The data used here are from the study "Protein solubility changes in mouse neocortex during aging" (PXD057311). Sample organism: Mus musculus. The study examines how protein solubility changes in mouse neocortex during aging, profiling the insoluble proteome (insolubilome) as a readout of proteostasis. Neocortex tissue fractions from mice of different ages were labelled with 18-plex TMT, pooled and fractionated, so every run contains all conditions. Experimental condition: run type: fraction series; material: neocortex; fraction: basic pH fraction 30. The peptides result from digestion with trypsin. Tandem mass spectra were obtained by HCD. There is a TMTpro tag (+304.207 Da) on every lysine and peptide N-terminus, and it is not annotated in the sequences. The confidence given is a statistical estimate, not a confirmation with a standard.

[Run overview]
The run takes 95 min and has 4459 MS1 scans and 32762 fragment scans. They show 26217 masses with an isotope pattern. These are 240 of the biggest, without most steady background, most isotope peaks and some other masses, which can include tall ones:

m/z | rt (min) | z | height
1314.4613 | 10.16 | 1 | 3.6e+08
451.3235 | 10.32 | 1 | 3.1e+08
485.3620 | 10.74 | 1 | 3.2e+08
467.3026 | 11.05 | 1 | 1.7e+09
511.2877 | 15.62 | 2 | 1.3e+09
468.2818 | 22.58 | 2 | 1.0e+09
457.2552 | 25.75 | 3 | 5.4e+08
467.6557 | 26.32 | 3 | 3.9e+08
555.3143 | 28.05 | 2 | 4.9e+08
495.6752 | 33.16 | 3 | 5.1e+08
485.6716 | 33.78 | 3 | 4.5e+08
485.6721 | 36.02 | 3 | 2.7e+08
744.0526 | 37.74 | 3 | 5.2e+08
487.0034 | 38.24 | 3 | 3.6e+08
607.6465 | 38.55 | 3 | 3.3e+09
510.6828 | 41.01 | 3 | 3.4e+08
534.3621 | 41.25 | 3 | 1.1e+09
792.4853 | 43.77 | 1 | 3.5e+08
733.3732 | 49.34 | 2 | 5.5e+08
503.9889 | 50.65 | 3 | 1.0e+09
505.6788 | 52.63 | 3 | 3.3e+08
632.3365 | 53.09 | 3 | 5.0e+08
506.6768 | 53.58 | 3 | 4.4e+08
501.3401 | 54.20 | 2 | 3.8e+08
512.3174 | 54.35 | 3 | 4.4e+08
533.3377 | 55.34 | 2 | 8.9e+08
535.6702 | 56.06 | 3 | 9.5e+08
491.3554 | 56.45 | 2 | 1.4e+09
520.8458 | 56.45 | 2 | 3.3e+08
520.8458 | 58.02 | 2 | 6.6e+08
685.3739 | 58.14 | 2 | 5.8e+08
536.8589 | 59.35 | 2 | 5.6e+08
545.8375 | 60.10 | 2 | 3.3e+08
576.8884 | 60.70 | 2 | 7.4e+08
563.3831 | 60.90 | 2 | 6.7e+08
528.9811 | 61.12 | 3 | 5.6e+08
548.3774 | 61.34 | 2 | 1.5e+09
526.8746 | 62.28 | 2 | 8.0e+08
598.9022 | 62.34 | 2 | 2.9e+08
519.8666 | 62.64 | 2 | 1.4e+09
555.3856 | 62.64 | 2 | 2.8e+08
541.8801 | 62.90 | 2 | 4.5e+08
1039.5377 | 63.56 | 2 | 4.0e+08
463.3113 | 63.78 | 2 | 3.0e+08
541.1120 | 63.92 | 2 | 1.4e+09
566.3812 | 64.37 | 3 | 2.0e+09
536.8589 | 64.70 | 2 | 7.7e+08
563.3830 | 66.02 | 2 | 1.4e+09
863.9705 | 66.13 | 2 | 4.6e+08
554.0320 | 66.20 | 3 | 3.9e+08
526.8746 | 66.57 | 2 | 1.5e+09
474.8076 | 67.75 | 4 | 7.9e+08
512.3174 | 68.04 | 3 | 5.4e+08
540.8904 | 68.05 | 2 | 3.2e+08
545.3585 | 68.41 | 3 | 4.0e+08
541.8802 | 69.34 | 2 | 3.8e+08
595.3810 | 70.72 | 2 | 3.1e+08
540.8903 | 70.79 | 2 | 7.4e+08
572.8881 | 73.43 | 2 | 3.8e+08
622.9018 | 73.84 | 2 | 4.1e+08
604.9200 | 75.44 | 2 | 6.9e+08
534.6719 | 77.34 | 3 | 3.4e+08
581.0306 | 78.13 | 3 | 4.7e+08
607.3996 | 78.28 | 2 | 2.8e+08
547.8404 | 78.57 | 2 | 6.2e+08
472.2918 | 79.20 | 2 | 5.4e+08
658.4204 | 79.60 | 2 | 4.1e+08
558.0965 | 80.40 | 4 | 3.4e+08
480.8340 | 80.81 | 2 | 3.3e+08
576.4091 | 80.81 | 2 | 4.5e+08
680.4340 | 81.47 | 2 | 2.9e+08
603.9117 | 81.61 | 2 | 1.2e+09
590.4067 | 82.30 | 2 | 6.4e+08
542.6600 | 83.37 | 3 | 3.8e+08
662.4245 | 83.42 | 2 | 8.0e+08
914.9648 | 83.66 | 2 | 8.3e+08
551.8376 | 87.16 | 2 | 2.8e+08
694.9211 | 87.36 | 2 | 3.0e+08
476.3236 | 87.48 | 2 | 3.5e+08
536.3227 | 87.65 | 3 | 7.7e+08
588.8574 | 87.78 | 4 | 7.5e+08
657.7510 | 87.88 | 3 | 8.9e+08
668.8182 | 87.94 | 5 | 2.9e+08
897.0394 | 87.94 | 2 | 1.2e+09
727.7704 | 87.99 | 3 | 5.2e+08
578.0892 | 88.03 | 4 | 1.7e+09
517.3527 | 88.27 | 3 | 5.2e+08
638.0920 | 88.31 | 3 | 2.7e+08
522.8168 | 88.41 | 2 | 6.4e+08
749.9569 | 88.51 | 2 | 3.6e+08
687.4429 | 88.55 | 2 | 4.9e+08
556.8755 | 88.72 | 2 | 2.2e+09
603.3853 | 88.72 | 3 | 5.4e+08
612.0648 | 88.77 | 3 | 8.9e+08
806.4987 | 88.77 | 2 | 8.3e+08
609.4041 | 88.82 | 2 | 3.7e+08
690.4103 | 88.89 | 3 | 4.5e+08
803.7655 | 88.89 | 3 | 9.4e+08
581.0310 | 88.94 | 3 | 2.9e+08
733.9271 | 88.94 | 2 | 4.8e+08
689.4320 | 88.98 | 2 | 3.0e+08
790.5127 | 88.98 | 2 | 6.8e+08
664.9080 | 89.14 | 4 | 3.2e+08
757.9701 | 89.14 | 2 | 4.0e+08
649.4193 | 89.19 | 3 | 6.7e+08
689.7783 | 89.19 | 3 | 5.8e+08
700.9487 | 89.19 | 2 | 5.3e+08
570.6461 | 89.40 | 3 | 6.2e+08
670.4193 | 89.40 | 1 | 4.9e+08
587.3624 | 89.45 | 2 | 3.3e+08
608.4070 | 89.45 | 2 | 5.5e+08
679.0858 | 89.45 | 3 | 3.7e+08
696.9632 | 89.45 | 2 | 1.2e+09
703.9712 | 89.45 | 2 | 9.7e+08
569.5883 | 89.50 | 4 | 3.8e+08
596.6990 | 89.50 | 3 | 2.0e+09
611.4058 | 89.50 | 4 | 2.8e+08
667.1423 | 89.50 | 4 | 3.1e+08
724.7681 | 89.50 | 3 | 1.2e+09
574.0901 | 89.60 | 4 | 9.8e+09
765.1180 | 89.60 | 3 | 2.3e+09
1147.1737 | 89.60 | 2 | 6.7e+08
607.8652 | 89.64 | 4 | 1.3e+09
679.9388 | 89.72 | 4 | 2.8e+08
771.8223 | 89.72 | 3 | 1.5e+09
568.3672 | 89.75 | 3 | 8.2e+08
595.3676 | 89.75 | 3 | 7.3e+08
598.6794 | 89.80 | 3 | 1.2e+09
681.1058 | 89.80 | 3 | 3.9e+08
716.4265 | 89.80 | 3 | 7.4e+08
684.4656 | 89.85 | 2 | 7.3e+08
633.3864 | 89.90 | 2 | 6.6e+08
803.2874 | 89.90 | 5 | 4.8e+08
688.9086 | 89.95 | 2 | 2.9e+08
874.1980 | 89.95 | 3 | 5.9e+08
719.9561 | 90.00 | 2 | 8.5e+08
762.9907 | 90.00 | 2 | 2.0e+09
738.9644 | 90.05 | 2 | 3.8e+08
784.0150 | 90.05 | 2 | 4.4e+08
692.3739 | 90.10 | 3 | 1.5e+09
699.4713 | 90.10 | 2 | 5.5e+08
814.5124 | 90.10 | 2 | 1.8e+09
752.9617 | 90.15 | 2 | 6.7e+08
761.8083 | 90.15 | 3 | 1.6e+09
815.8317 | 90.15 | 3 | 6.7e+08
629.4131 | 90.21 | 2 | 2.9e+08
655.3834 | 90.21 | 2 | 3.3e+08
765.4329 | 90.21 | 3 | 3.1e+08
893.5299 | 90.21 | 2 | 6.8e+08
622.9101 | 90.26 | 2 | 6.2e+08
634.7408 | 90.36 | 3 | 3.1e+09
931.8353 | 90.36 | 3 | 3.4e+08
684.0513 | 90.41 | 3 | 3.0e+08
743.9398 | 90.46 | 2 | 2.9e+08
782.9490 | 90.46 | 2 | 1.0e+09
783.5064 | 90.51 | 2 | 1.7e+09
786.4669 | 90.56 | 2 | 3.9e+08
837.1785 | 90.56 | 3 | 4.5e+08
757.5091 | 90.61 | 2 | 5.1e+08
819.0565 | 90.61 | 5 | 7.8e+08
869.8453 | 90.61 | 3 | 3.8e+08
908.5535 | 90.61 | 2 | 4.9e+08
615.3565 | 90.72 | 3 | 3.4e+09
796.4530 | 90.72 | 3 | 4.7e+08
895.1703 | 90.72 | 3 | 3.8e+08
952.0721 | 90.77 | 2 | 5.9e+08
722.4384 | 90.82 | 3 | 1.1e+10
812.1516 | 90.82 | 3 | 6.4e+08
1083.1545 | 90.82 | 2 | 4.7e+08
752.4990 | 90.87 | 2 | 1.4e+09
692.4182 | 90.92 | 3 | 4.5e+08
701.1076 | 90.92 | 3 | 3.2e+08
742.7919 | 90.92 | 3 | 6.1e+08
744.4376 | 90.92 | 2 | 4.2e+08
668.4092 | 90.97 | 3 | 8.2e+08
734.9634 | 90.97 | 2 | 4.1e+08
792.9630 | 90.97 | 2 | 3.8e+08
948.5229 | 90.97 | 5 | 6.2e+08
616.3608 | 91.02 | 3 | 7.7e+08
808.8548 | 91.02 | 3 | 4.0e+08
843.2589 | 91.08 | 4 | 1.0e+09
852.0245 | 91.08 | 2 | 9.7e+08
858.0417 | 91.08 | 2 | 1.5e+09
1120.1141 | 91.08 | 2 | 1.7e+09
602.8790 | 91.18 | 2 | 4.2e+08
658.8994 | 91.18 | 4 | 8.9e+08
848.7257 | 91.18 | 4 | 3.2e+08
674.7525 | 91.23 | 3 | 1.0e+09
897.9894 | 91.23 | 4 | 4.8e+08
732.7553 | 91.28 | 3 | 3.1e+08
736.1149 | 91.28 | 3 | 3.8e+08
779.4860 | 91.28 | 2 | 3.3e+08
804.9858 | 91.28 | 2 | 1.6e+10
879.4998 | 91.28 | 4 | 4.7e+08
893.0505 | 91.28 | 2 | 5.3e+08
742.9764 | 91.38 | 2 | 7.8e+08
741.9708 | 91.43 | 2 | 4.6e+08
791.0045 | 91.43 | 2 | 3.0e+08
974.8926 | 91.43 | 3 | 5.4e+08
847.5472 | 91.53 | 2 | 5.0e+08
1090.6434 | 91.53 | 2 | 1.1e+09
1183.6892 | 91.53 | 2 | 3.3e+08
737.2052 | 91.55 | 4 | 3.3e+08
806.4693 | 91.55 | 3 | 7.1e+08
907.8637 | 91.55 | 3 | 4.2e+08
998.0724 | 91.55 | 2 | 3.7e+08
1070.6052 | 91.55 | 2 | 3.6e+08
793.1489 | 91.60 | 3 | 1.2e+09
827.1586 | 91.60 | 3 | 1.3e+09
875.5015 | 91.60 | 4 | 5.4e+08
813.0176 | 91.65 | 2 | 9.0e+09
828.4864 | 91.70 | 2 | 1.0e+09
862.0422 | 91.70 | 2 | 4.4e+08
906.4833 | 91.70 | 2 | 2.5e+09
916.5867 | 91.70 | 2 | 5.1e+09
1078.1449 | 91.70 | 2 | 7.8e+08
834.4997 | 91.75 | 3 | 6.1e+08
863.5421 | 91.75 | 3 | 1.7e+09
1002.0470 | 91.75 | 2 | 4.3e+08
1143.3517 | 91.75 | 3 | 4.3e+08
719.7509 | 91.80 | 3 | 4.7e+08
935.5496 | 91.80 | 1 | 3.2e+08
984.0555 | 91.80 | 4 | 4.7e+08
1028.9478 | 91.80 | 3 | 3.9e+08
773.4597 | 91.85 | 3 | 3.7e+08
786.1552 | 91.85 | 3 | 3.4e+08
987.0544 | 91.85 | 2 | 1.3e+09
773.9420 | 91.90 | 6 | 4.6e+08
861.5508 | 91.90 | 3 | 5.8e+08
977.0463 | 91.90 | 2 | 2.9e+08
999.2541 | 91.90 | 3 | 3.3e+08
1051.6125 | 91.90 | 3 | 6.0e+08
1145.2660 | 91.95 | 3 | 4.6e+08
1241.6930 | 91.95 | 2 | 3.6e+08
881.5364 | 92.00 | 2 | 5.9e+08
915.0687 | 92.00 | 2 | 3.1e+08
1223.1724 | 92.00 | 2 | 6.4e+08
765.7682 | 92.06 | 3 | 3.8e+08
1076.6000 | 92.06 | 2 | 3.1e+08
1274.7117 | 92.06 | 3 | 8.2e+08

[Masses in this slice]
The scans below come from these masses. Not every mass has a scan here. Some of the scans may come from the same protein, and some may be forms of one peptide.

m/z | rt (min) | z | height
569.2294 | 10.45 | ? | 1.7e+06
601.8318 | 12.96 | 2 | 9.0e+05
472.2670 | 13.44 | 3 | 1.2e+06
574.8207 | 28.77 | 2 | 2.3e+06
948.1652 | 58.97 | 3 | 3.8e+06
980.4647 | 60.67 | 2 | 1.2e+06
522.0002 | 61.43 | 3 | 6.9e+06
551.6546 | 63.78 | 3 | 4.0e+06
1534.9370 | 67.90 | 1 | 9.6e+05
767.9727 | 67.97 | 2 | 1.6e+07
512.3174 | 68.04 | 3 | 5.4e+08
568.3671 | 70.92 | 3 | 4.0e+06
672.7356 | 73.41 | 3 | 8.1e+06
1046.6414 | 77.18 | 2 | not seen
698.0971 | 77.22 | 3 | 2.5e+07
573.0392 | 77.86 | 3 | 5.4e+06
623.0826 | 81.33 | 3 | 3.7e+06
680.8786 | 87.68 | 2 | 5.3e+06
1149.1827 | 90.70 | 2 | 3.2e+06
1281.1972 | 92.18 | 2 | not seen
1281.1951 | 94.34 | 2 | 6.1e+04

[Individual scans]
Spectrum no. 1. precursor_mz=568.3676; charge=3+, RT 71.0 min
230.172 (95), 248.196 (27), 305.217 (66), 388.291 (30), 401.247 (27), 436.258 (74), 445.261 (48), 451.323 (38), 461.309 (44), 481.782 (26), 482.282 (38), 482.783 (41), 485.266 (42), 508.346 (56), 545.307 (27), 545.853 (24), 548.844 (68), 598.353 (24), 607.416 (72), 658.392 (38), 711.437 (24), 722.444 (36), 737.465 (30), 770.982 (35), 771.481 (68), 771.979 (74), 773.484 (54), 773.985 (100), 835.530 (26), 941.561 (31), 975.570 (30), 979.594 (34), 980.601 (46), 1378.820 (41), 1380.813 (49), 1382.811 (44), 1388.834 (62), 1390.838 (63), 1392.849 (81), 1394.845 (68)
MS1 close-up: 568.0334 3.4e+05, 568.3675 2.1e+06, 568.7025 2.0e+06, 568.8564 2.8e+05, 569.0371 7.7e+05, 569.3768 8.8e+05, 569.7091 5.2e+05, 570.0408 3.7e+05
Putative IDs:
1. MKLDVGK (confident, 99%)
Protein: Extended synaptotagmin-1 (Esyt1, Q3U7R1)
Marked peaks:
ion	m/z
cleaved tag	305.217
b1	436.258
y1	451.323
y2	508.346
b4++	548.844
y3	607.416
y4	722.444
y5	835.530

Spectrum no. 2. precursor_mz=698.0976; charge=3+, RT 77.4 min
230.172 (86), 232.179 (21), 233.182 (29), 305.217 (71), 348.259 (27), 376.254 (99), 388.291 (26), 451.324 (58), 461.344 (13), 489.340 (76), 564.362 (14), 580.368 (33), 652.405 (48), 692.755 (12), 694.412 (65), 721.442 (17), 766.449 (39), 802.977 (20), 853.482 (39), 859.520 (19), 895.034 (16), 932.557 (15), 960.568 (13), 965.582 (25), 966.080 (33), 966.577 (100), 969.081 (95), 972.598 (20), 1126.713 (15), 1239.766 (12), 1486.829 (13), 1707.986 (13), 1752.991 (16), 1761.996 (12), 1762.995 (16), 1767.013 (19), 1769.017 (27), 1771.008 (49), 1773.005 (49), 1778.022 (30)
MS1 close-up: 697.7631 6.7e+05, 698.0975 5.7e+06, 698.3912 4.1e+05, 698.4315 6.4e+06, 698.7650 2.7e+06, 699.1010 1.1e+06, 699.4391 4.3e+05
Putative IDs:
1. ALYNSIKNEK (confident, 99%)
Protein: PH and SEC7 domain-containing protein 3 (Psd3, Q2PFD7)
Marked peaks:
ion	m/z
cleaved tag	305.217
a1	348.259
b1	376.254
y1	451.324
a2	461.344
b2	489.340
y2	580.368
b3	652.405
y3	694.412
b4	766.449
b5	853.482
y4	1126.713

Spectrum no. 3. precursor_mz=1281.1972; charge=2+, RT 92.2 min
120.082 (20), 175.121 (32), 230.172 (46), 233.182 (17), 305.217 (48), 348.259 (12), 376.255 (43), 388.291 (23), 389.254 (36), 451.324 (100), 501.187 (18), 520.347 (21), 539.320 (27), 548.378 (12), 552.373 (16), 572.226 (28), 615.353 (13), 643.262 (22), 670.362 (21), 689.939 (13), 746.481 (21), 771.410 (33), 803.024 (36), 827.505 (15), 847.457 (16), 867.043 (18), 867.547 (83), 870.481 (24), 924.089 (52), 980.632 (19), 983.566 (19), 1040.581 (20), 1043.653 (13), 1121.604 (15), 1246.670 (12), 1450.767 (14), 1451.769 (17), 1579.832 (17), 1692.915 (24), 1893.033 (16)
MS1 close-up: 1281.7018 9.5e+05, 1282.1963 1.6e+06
Putative IDs:
1. AYMTVLQSIENYVQIDITR (confident, 99%)
Protein: Nck-associated protein 1 (Nckap1, P28660)
Marked peaks:
ion	m/z
y1	175.121
cleaved tag	305.217
a1	348.259
b1	376.255
y3	389.254
b2	539.320
b3	670.362
b4	771.410
b5	870.481
b6	983.566
y9	1121.604
y12	1450.767
y12 M+1	1451.769

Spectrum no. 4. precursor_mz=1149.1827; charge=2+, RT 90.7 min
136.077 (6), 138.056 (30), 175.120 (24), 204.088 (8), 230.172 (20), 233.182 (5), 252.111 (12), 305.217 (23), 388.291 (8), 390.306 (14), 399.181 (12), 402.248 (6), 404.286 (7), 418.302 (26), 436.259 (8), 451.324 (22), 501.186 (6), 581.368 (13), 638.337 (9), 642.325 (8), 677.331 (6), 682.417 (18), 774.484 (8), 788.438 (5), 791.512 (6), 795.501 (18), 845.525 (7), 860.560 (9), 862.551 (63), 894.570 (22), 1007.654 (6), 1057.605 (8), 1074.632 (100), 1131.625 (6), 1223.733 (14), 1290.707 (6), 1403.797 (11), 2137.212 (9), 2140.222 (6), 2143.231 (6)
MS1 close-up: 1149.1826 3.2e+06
Putative IDs:
1. LYTLVLTDPDAPSRK (confident, 99%)
Protein: Phosphatidylethanolamine-binding protein 1 (Pebp1, P70296)
Marked peaks:
ion	m/z
immonium Y	136.077
cleaved tag	305.217
a1	390.306
b1	418.302
y1	451.324
b2	581.368
b3	682.417
y4-NH3	774.484
y4	791.512
b4	795.501
y5-NH3	845.525
y5	862.551
b5	894.570
b6	1007.654
y7-NH3	1057.605
y7	1074.632
b8	1223.733
y9	1290.707
y10	1403.797

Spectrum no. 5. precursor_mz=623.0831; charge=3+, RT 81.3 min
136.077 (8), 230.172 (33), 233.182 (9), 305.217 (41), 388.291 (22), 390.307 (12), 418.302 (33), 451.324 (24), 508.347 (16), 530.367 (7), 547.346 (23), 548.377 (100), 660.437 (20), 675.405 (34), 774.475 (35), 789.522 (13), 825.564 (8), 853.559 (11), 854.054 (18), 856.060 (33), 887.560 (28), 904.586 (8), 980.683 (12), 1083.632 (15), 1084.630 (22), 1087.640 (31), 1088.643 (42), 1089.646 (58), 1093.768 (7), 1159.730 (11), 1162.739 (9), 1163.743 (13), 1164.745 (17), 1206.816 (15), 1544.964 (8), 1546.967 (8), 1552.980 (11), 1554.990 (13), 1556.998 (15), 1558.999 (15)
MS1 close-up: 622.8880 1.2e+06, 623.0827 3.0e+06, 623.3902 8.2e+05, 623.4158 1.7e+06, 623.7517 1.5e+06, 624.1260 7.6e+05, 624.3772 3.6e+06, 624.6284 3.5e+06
Putative IDs:
1. LEQVIKPK (confident, 99%)
Protein: Sacsin (Sacs, Q9JLC8)
Marked peaks:
ion	m/z
cleaved tag	305.217
a1	390.307
b1	418.302
y1	451.324
y2-H2O	530.367
b2	547.346
y2	548.377
b6++	660.437
b3	675.405
b4	774.475
b5	887.560
y3	980.683
y4	1093.768

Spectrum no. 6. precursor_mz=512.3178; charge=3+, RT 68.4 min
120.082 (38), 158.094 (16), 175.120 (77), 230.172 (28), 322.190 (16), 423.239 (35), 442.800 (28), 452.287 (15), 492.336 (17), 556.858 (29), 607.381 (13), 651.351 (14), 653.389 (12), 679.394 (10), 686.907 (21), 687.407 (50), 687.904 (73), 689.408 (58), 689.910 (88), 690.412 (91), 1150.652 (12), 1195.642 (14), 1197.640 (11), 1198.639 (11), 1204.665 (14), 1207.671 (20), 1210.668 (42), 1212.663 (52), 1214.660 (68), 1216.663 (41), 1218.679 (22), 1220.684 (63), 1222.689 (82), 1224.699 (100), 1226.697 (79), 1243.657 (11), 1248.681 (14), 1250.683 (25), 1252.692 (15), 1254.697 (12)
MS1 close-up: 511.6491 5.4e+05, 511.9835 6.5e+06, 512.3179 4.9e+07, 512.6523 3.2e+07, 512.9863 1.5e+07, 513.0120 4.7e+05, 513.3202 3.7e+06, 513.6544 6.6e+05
Putative IDs:
1. FKVETFR (confident, 99%)
Protein: Phosphatidylethanolamine-binding protein 1 (Pebp1, P70296)
Marked peaks:
ion	m/z
immonium F	120.082
y1-NH3	158.094
y1	175.120
y2	322.190
y3	423.239
b2++	442.800
b1	452.287
b3++	492.336
b4++	556.858
b5++	607.381
y5	651.351

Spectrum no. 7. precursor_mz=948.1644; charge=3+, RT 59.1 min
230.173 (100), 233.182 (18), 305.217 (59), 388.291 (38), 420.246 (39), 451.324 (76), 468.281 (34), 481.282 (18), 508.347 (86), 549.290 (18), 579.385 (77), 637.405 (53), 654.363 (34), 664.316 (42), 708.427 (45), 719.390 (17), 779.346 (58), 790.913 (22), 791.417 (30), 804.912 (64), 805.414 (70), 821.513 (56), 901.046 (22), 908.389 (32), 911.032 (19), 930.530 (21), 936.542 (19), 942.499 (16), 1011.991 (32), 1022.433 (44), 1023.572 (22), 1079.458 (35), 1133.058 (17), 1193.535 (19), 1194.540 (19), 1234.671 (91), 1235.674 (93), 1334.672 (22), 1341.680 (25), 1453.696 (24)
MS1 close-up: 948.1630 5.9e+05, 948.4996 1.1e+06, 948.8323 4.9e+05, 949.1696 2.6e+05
Putative IDs:
1. DEDDENGPKPNSDLEAGK (confident, 99%)
Protein: Sodium channel protein type 2 subunit alpha (Scn2a, B1AWN6)
Marked peaks:
ion	m/z
cleaved tag	305.217
b1	420.246
y1	451.324
y2	508.347
b2	549.290
y3	579.385
b3	664.316
y4	708.427
b4	779.346
b9++	804.912
b9++ M+1	805.414
y5	821.513
b5	908.389
y12++	911.032
y6	936.542
b6	1022.433
y7	1023.572
b7	1079.458
y9	1234.671
y9 M+1	1235.674

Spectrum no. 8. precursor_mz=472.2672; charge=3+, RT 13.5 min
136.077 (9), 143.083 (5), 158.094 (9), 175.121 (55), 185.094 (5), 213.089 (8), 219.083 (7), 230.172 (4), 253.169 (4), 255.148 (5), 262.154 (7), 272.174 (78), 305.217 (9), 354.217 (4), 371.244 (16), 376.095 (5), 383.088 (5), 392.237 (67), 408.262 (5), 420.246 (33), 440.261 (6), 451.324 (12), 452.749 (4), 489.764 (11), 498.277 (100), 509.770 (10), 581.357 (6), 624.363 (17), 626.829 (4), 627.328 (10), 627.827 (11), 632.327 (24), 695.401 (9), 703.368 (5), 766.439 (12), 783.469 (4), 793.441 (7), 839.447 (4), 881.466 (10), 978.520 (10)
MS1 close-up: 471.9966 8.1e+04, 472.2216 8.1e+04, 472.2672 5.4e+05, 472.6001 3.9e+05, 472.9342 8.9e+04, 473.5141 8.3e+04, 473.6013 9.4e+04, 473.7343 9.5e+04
Putative IDs:
1. DPDAANRPVR (confident, 98%)
Protein: Cadherin-22 (Cdh22, Q9WTP5)
Marked peaks:
ion	m/z
int. AA	143.083
y1-NH3	158.094
y1	175.121
int. PD-CO	185.094
int. PD	213.089
cleaved tag	305.217
y3-NH3	354.217
y3	371.244
y7++	392.237
b1	420.246
y9-NH3++	489.764
y9++	498.277
y5-NH3	624.363
b3	632.327
y6-NH3	695.401
b4	703.368
y7-NH3	766.439
y7	783.469
y8-NH3	881.466
y9-NH3	978.520

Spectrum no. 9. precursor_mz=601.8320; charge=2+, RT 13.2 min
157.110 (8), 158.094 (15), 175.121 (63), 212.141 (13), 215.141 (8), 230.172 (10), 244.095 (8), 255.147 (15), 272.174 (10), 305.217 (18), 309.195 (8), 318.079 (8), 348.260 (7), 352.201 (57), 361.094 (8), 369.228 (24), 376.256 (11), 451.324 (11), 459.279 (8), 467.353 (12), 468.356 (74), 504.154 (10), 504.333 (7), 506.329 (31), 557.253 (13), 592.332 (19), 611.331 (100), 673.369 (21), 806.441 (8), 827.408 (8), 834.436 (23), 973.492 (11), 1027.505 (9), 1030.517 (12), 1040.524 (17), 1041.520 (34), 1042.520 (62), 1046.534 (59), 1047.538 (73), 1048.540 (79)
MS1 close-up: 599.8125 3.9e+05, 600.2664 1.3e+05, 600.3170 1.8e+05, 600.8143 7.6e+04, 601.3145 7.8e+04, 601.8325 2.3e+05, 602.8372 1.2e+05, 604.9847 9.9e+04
Putative IDs:
1. ATDGGQPPR (confident, 99%)
Protein: Protocadherin 9 (Pcdh9, F8VPK8)
Marked peaks:
ion	m/z
y1-H2O	157.110
y1-NH3	158.094
y1	175.121
y2-NH3	255.147
y2	272.174
cleaved tag	305.217
a1	348.260
y3-NH3	352.201
y3	369.228
b1	376.256
b3	592.332
y6	611.331
a6	806.441
y8	827.408
b6	834.436

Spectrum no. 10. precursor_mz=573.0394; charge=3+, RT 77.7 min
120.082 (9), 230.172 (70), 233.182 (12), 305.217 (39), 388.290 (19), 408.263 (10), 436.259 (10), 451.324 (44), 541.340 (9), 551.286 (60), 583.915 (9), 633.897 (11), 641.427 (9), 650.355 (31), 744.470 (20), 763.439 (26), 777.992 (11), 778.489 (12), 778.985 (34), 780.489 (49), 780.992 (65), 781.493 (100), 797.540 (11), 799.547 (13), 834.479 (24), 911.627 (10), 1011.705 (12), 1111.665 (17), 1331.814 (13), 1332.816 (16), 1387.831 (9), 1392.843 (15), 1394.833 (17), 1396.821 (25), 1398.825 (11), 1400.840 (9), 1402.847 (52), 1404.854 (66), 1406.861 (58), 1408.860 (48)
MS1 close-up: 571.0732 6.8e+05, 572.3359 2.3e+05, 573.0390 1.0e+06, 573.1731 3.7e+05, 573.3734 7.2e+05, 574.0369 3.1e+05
Putative IDs:
1. MDVLAKK (confident, 99%)
Protein: Proline dehydrogenase 1, mitochondrial (Prodh, Q9WU79)
Marked peaks:
ion	m/z
cleaved tag	305.217
a1	408.263
b1	436.259
y1	451.324
b2	551.286
y5++	583.915
b6++	633.897
y6++	641.427
b3	650.355
b4	763.439
b5	834.479

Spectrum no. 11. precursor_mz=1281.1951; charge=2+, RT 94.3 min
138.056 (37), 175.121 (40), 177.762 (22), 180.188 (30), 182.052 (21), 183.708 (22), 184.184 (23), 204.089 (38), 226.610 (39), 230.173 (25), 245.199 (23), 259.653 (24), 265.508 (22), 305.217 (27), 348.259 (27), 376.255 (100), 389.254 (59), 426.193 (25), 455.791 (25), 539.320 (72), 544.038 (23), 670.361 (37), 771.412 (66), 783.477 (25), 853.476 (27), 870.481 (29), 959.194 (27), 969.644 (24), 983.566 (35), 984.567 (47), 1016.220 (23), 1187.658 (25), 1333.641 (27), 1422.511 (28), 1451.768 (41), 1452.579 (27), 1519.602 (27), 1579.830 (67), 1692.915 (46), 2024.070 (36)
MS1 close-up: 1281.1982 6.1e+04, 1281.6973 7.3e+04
Same precursor as scan 3, but 2 min later. Shared peaks include scan 3's b1, b2, b3, b4, b5, b6, y1 and y3.
Putative IDs:
1. AYMTVLQSIENYVQIDITR (probable, 90%)
Protein: Nck-associated protein 1 (Nckap1, P28660)
Marked peaks:
ion	m/z
y1	175.121
cleaved tag	305.217
a1	348.259
b1	376.255
y3	389.254
b2	539.320
b3	670.361
b4	771.412
b5	870.481
b6	983.566

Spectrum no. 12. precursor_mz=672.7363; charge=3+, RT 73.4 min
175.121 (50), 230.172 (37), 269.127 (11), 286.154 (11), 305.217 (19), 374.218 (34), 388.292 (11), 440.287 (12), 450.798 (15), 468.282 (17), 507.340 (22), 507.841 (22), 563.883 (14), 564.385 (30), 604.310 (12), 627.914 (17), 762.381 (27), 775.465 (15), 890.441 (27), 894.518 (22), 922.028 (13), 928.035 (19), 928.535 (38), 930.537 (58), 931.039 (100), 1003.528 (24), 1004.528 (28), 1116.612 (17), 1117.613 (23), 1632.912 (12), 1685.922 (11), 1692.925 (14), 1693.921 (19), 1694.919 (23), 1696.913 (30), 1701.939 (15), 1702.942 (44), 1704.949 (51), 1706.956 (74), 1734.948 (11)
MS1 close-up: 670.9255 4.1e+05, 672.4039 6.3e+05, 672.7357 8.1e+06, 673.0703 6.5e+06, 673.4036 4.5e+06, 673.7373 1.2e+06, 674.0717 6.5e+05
Putative IDs:
1. YKLLQSATEAQR (confident, 99%)
Protein: BMP/retinoic acid-inducible neural-specific protein 1 (Brinp1, Q920P3)
Marked peaks:
ion	m/z
y1	175.121
y2-NH3	286.154
cleaved tag	305.217
y3	374.218
a1	440.287
b2++	450.798
b1	468.282
b3++	507.340
b3++ M+1	507.841
b4++	563.883
y5	604.310
b5++	627.914
y7	762.381
y8	890.441
y9	1003.528
y9 M+1	1004.528
y10	1116.612
y10 M+1	1117.613

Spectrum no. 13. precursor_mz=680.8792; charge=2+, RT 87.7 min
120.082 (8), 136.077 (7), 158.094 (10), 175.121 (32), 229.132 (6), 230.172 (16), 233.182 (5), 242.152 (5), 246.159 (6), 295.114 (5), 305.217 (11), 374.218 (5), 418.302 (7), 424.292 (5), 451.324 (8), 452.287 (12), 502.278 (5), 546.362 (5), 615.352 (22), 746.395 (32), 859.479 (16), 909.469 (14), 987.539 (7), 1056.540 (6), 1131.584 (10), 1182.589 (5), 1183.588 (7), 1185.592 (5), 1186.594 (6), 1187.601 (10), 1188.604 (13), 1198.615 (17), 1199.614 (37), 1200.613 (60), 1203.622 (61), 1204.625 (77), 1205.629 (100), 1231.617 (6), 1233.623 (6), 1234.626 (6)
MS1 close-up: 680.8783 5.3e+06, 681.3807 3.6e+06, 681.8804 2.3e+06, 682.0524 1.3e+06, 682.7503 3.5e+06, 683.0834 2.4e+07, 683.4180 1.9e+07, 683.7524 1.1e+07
Putative IDs:
1. FYMLQQAR (confident, 99%)
Protein: Utrophin (Utrn, E9Q6R7)
Marked peaks:
ion	m/z
immonium F	120.082
immonium Y	136.077
y1-NH3	158.094
y1	175.121
y2-NH3	229.132
y2	246.159
cleaved tag	305.217
y3	374.218
a1	424.292
b1	452.287
y4	502.278
b2	615.352
b3	746.395
b4	859.479
y7	909.469
b5	987.539

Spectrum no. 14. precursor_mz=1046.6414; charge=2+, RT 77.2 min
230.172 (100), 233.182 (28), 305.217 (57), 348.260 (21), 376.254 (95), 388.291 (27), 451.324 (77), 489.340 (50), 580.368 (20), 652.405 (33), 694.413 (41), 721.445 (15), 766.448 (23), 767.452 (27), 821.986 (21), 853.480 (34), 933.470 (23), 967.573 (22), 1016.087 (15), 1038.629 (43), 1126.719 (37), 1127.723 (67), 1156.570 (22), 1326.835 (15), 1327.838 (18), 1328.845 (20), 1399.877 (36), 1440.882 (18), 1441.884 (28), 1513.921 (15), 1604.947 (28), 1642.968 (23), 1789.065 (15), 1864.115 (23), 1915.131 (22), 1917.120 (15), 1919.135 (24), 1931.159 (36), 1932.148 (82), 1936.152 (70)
Same neutral mass as scan 2, at another charge and at about the same time. The peaks in common include that scan's b2, b3, b4, b5, y1, y2, y3 and y4.
Putative IDs:
1. ALYNSIKNEK (confident, 99%)
Protein: PH and SEC7 domain-containing protein 3 (Psd3, Q2PFD7)
Marked peaks:
ion	m/z
cleaved tag	305.217
a1	348.260
b1	376.254
y1	451.324
b2	489.340
y2	580.368
b3	652.405
y3	694.413
b4	766.448
b5	853.480
y4	1126.719
y6	1326.835
y6 M+1	1327.838
y6 M+2	1328.845
y7	1440.882
y7 M+1	1441.884

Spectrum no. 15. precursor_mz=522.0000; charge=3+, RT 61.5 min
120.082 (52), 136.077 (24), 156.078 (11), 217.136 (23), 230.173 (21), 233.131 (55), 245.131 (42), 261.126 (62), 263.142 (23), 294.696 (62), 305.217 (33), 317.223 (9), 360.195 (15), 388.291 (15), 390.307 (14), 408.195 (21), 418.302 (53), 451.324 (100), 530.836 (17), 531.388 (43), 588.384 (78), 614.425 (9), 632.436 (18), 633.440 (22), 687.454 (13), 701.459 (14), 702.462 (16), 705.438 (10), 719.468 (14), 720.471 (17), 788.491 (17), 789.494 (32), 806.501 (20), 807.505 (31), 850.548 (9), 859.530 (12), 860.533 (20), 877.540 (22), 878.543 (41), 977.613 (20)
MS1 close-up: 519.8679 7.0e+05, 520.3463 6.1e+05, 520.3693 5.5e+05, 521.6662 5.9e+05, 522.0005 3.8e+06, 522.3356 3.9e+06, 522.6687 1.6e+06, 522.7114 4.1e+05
Putative IDs:
1. LLTSSAVHK (confident, 99%)
Protein: Ubiquitin carboxyl-terminal hydrolase 24 (Usp24, B1AY13)
Marked peaks:
ion	m/z
y2++	294.696
cleaved tag	305.217
a1	390.307
b1	418.302
y1	451.324
b2	531.388
y2	588.384
b3-H2O	614.425
b3	632.436
y3	687.454
b4-H2O	701.459
b4	719.468
b5-H2O	788.491
b5	806.501
b6-H2O	859.530
b6	877.540

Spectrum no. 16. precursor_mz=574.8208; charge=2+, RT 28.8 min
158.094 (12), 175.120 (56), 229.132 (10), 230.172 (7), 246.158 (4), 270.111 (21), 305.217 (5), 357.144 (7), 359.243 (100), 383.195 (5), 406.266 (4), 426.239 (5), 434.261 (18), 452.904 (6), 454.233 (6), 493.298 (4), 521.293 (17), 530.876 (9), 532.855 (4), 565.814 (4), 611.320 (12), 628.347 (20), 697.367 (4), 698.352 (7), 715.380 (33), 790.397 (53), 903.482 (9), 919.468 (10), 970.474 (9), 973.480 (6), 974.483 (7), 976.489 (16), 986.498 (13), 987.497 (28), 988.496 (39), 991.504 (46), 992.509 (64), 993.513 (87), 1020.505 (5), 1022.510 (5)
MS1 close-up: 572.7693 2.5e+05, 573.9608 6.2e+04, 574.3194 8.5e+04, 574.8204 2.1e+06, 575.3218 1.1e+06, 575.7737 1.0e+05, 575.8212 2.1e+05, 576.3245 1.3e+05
Putative IDs:
1. ESPGDLAR (confident, 99%)
Protein: Zinc finger ZZ-type and EF-hand domain-containing protein 1 (Zzef1, Q5SSH7)
Marked peaks:
ion	m/z
y1-NH3	158.094
y1	175.120
y2-NH3	229.132
y2	246.158
int. PGD	270.111
cleaved tag	305.217
int. SPGD	357.144
y3	359.243
int. PGDL	383.195
a1	406.266
b1	434.261
int. PGDLA	454.233
a2	493.298
b2	521.293
precursor-H2O++	565.814
y6-NH3	611.320
y6	628.347
y7-H2O	697.367
y7-NH3	698.352
y7	715.380
b5	790.397
b6	903.482

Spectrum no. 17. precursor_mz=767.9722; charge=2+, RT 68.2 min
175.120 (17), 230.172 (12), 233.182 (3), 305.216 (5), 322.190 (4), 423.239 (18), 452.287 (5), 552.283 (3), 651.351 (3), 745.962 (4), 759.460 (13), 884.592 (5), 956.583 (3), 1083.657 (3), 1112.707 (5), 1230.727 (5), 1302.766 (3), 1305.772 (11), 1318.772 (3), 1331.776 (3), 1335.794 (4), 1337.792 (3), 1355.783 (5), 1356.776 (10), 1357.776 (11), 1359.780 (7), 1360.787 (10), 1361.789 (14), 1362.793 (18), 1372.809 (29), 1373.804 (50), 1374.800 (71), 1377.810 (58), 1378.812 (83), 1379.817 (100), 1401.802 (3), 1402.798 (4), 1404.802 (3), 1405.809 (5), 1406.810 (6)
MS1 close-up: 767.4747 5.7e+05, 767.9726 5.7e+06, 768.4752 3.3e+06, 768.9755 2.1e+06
The same neutral mass as scan 6, in a different charge state and at about the same time. The peaks in common include scan 6's b1, y1, y2, y3 and y5.
Putative IDs:
1. FKVETFR (probable, 90%)
Protein: Phosphatidylethanolamine-binding protein 1 (Pebp1, P70296)
Marked peaks:
ion	m/z
y1	175.120
cleaved tag	305.216
y2	322.190
y3	423.239
b1	452.287
y4	552.283
y5	651.351
precursor-NH3++	759.460
b2	884.592
y6	1083.657
b4	1112.707

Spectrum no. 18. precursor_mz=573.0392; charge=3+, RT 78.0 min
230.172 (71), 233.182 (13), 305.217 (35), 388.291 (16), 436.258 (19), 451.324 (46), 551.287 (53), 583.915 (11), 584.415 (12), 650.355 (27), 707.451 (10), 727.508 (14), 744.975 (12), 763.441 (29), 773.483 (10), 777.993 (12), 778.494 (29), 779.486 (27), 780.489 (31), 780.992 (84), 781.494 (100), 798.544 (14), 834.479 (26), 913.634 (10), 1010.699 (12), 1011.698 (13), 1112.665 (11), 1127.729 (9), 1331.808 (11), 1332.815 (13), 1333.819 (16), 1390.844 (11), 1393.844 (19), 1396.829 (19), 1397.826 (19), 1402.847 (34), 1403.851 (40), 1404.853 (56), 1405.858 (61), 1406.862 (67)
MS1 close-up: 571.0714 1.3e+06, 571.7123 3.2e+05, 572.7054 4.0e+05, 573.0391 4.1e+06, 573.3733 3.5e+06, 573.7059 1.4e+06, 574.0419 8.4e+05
The same precursor as scan 10 and at about the same time. Recurring here: that scan's b1, b2, b3, b4, b5, y1 and y5++.
Putative IDs:
1. MDVLAKK (confident, 99%)
Protein: Proline dehydrogenase 1, mitochondrial (Prodh, Q9WU79)
Marked peaks:
ion	m/z
cleaved tag	305.217
b1	436.258
y1	451.324
b2	551.287
y5++	583.915
y5++ M+1	584.415
b3	650.355
b4	763.441
b5	834.479

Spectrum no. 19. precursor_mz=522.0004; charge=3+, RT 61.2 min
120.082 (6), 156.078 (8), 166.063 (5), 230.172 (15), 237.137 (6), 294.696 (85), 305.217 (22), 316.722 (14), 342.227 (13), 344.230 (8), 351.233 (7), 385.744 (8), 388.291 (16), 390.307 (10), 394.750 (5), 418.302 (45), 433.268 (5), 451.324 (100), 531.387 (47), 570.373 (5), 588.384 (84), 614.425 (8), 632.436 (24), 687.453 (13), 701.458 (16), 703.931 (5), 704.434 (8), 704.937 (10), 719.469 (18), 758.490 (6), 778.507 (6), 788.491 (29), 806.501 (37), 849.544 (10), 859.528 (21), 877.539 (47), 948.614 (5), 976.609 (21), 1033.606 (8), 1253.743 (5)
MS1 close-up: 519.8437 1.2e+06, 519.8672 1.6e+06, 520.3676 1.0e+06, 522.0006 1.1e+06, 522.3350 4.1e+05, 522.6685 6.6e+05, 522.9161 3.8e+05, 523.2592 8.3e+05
Same precursor as scan 15 and at about the same time. Recurring here: that scan's b3, b4, b5, b6, y1, y2, y2++ and y3.
Putative IDs:
1. LLTSSAVHK (confident, 99%)
Protein: Ubiquitin carboxyl-terminal hydrolase 24 (Usp24, B1AY13)
Marked peaks:
ion	m/z
int. VH	237.137
y2++	294.696
cleaved tag	305.217
y3++	344.230
a1	390.307
b1	418.302
y1	451.324
b2	531.387
y2-H2O	570.373
y2	588.384
b3-H2O	614.425
b3	632.436
y3	687.453
b4-H2O	701.458
b4	719.469
y4	758.490
a5	778.507
b5-H2O	788.491
b5	806.501
a6	849.544
b6-H2O	859.528
b6	877.539
a7	948.614
b7	976.609
y7	1033.606

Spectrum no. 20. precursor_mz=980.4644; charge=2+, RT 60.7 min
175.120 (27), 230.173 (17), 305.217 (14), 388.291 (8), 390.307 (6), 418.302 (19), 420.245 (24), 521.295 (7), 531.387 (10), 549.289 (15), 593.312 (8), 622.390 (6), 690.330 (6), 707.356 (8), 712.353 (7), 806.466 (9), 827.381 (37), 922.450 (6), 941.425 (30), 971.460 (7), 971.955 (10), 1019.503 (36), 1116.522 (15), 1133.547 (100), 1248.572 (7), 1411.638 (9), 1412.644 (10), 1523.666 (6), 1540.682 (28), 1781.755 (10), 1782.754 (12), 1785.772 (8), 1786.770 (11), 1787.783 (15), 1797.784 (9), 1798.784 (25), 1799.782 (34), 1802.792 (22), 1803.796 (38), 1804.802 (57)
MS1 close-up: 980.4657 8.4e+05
Putative IDs:
1. DEYDNPTNNSMSLR (confident, 99%)
Protein: Apoptosis-resistant E3 ubiquitin protein ligase 1 (Arel1, Q8CHG5)
Marked peaks:
ion	m/z
y1	175.120
cleaved tag	305.217
b1	420.245
a2	521.295
b2	549.289
y5	593.312
y6-NH3	690.330
y6	707.356
b3	712.353
b4	827.381
y8	922.450
b5	941.425
precursor-H2O++	971.460
precursor-NH3++	971.955
y9	1019.503
y10-NH3	1116.522
y10	1133.547
y11	1248.572
y12	1411.638
y12 M+1	1412.644
y13-NH3	1523.666
y13	1540.682

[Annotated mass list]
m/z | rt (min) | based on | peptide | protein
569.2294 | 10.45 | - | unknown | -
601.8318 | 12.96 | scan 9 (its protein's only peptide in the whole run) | ATDGGQPPR | Pcdh9 (rests on one peptide)
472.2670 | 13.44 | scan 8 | DPDAANRPVR | Cdh22
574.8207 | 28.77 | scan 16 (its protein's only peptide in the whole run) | ESPGDLAR | Zzef1 (rests on one peptide)
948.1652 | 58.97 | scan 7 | DEDDENGPKPNSDLEAGK | Scn2a
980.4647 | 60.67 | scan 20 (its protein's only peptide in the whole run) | DEYDNPTNNSMSLR | Arel1 (rests on one peptide)
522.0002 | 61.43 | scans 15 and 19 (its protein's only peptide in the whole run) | LLTSSAVHK | Usp24 (rests on one peptide)
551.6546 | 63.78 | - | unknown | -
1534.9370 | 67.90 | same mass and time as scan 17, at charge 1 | FKVETFR | Pebp1
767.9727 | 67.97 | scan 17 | FKVETFR | Pebp1
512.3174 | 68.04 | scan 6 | FKVETFR | Pebp1
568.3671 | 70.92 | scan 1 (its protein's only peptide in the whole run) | MKLDVGK | Esyt1 (rests on one peptide)
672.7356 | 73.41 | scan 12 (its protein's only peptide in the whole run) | YKLLQSATEAQR | Brinp1 (rests on one peptide)
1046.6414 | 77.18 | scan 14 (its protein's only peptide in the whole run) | ALYNSIKNEK | Psd3 (rests on one peptide)
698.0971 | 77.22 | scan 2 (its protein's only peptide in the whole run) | ALYNSIKNEK | Psd3 (rests on one peptide)
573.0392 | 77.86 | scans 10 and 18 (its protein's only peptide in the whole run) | MDVLAKK | Prodh (rests on one peptide)
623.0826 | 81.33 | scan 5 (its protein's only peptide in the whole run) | LEQVIKPK | Sacs (rests on one peptide)
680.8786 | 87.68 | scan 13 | FYMLQQAR | Utrn
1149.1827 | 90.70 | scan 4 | LYTLVLTDPDAPSRK | Pebp1
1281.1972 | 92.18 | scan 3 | AYMTVLQSIENYVQIDITR | Nckap1
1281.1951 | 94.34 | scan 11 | AYMTVLQSIENYVQIDITR | Nckap1

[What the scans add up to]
- Scans 4, 6 and 17: 2 peptides of Phosphatidylethanolamine-binding protein 1 (Pebp1, P70296). These scans cover residues 63-77 and 149-155 of its 187 residues.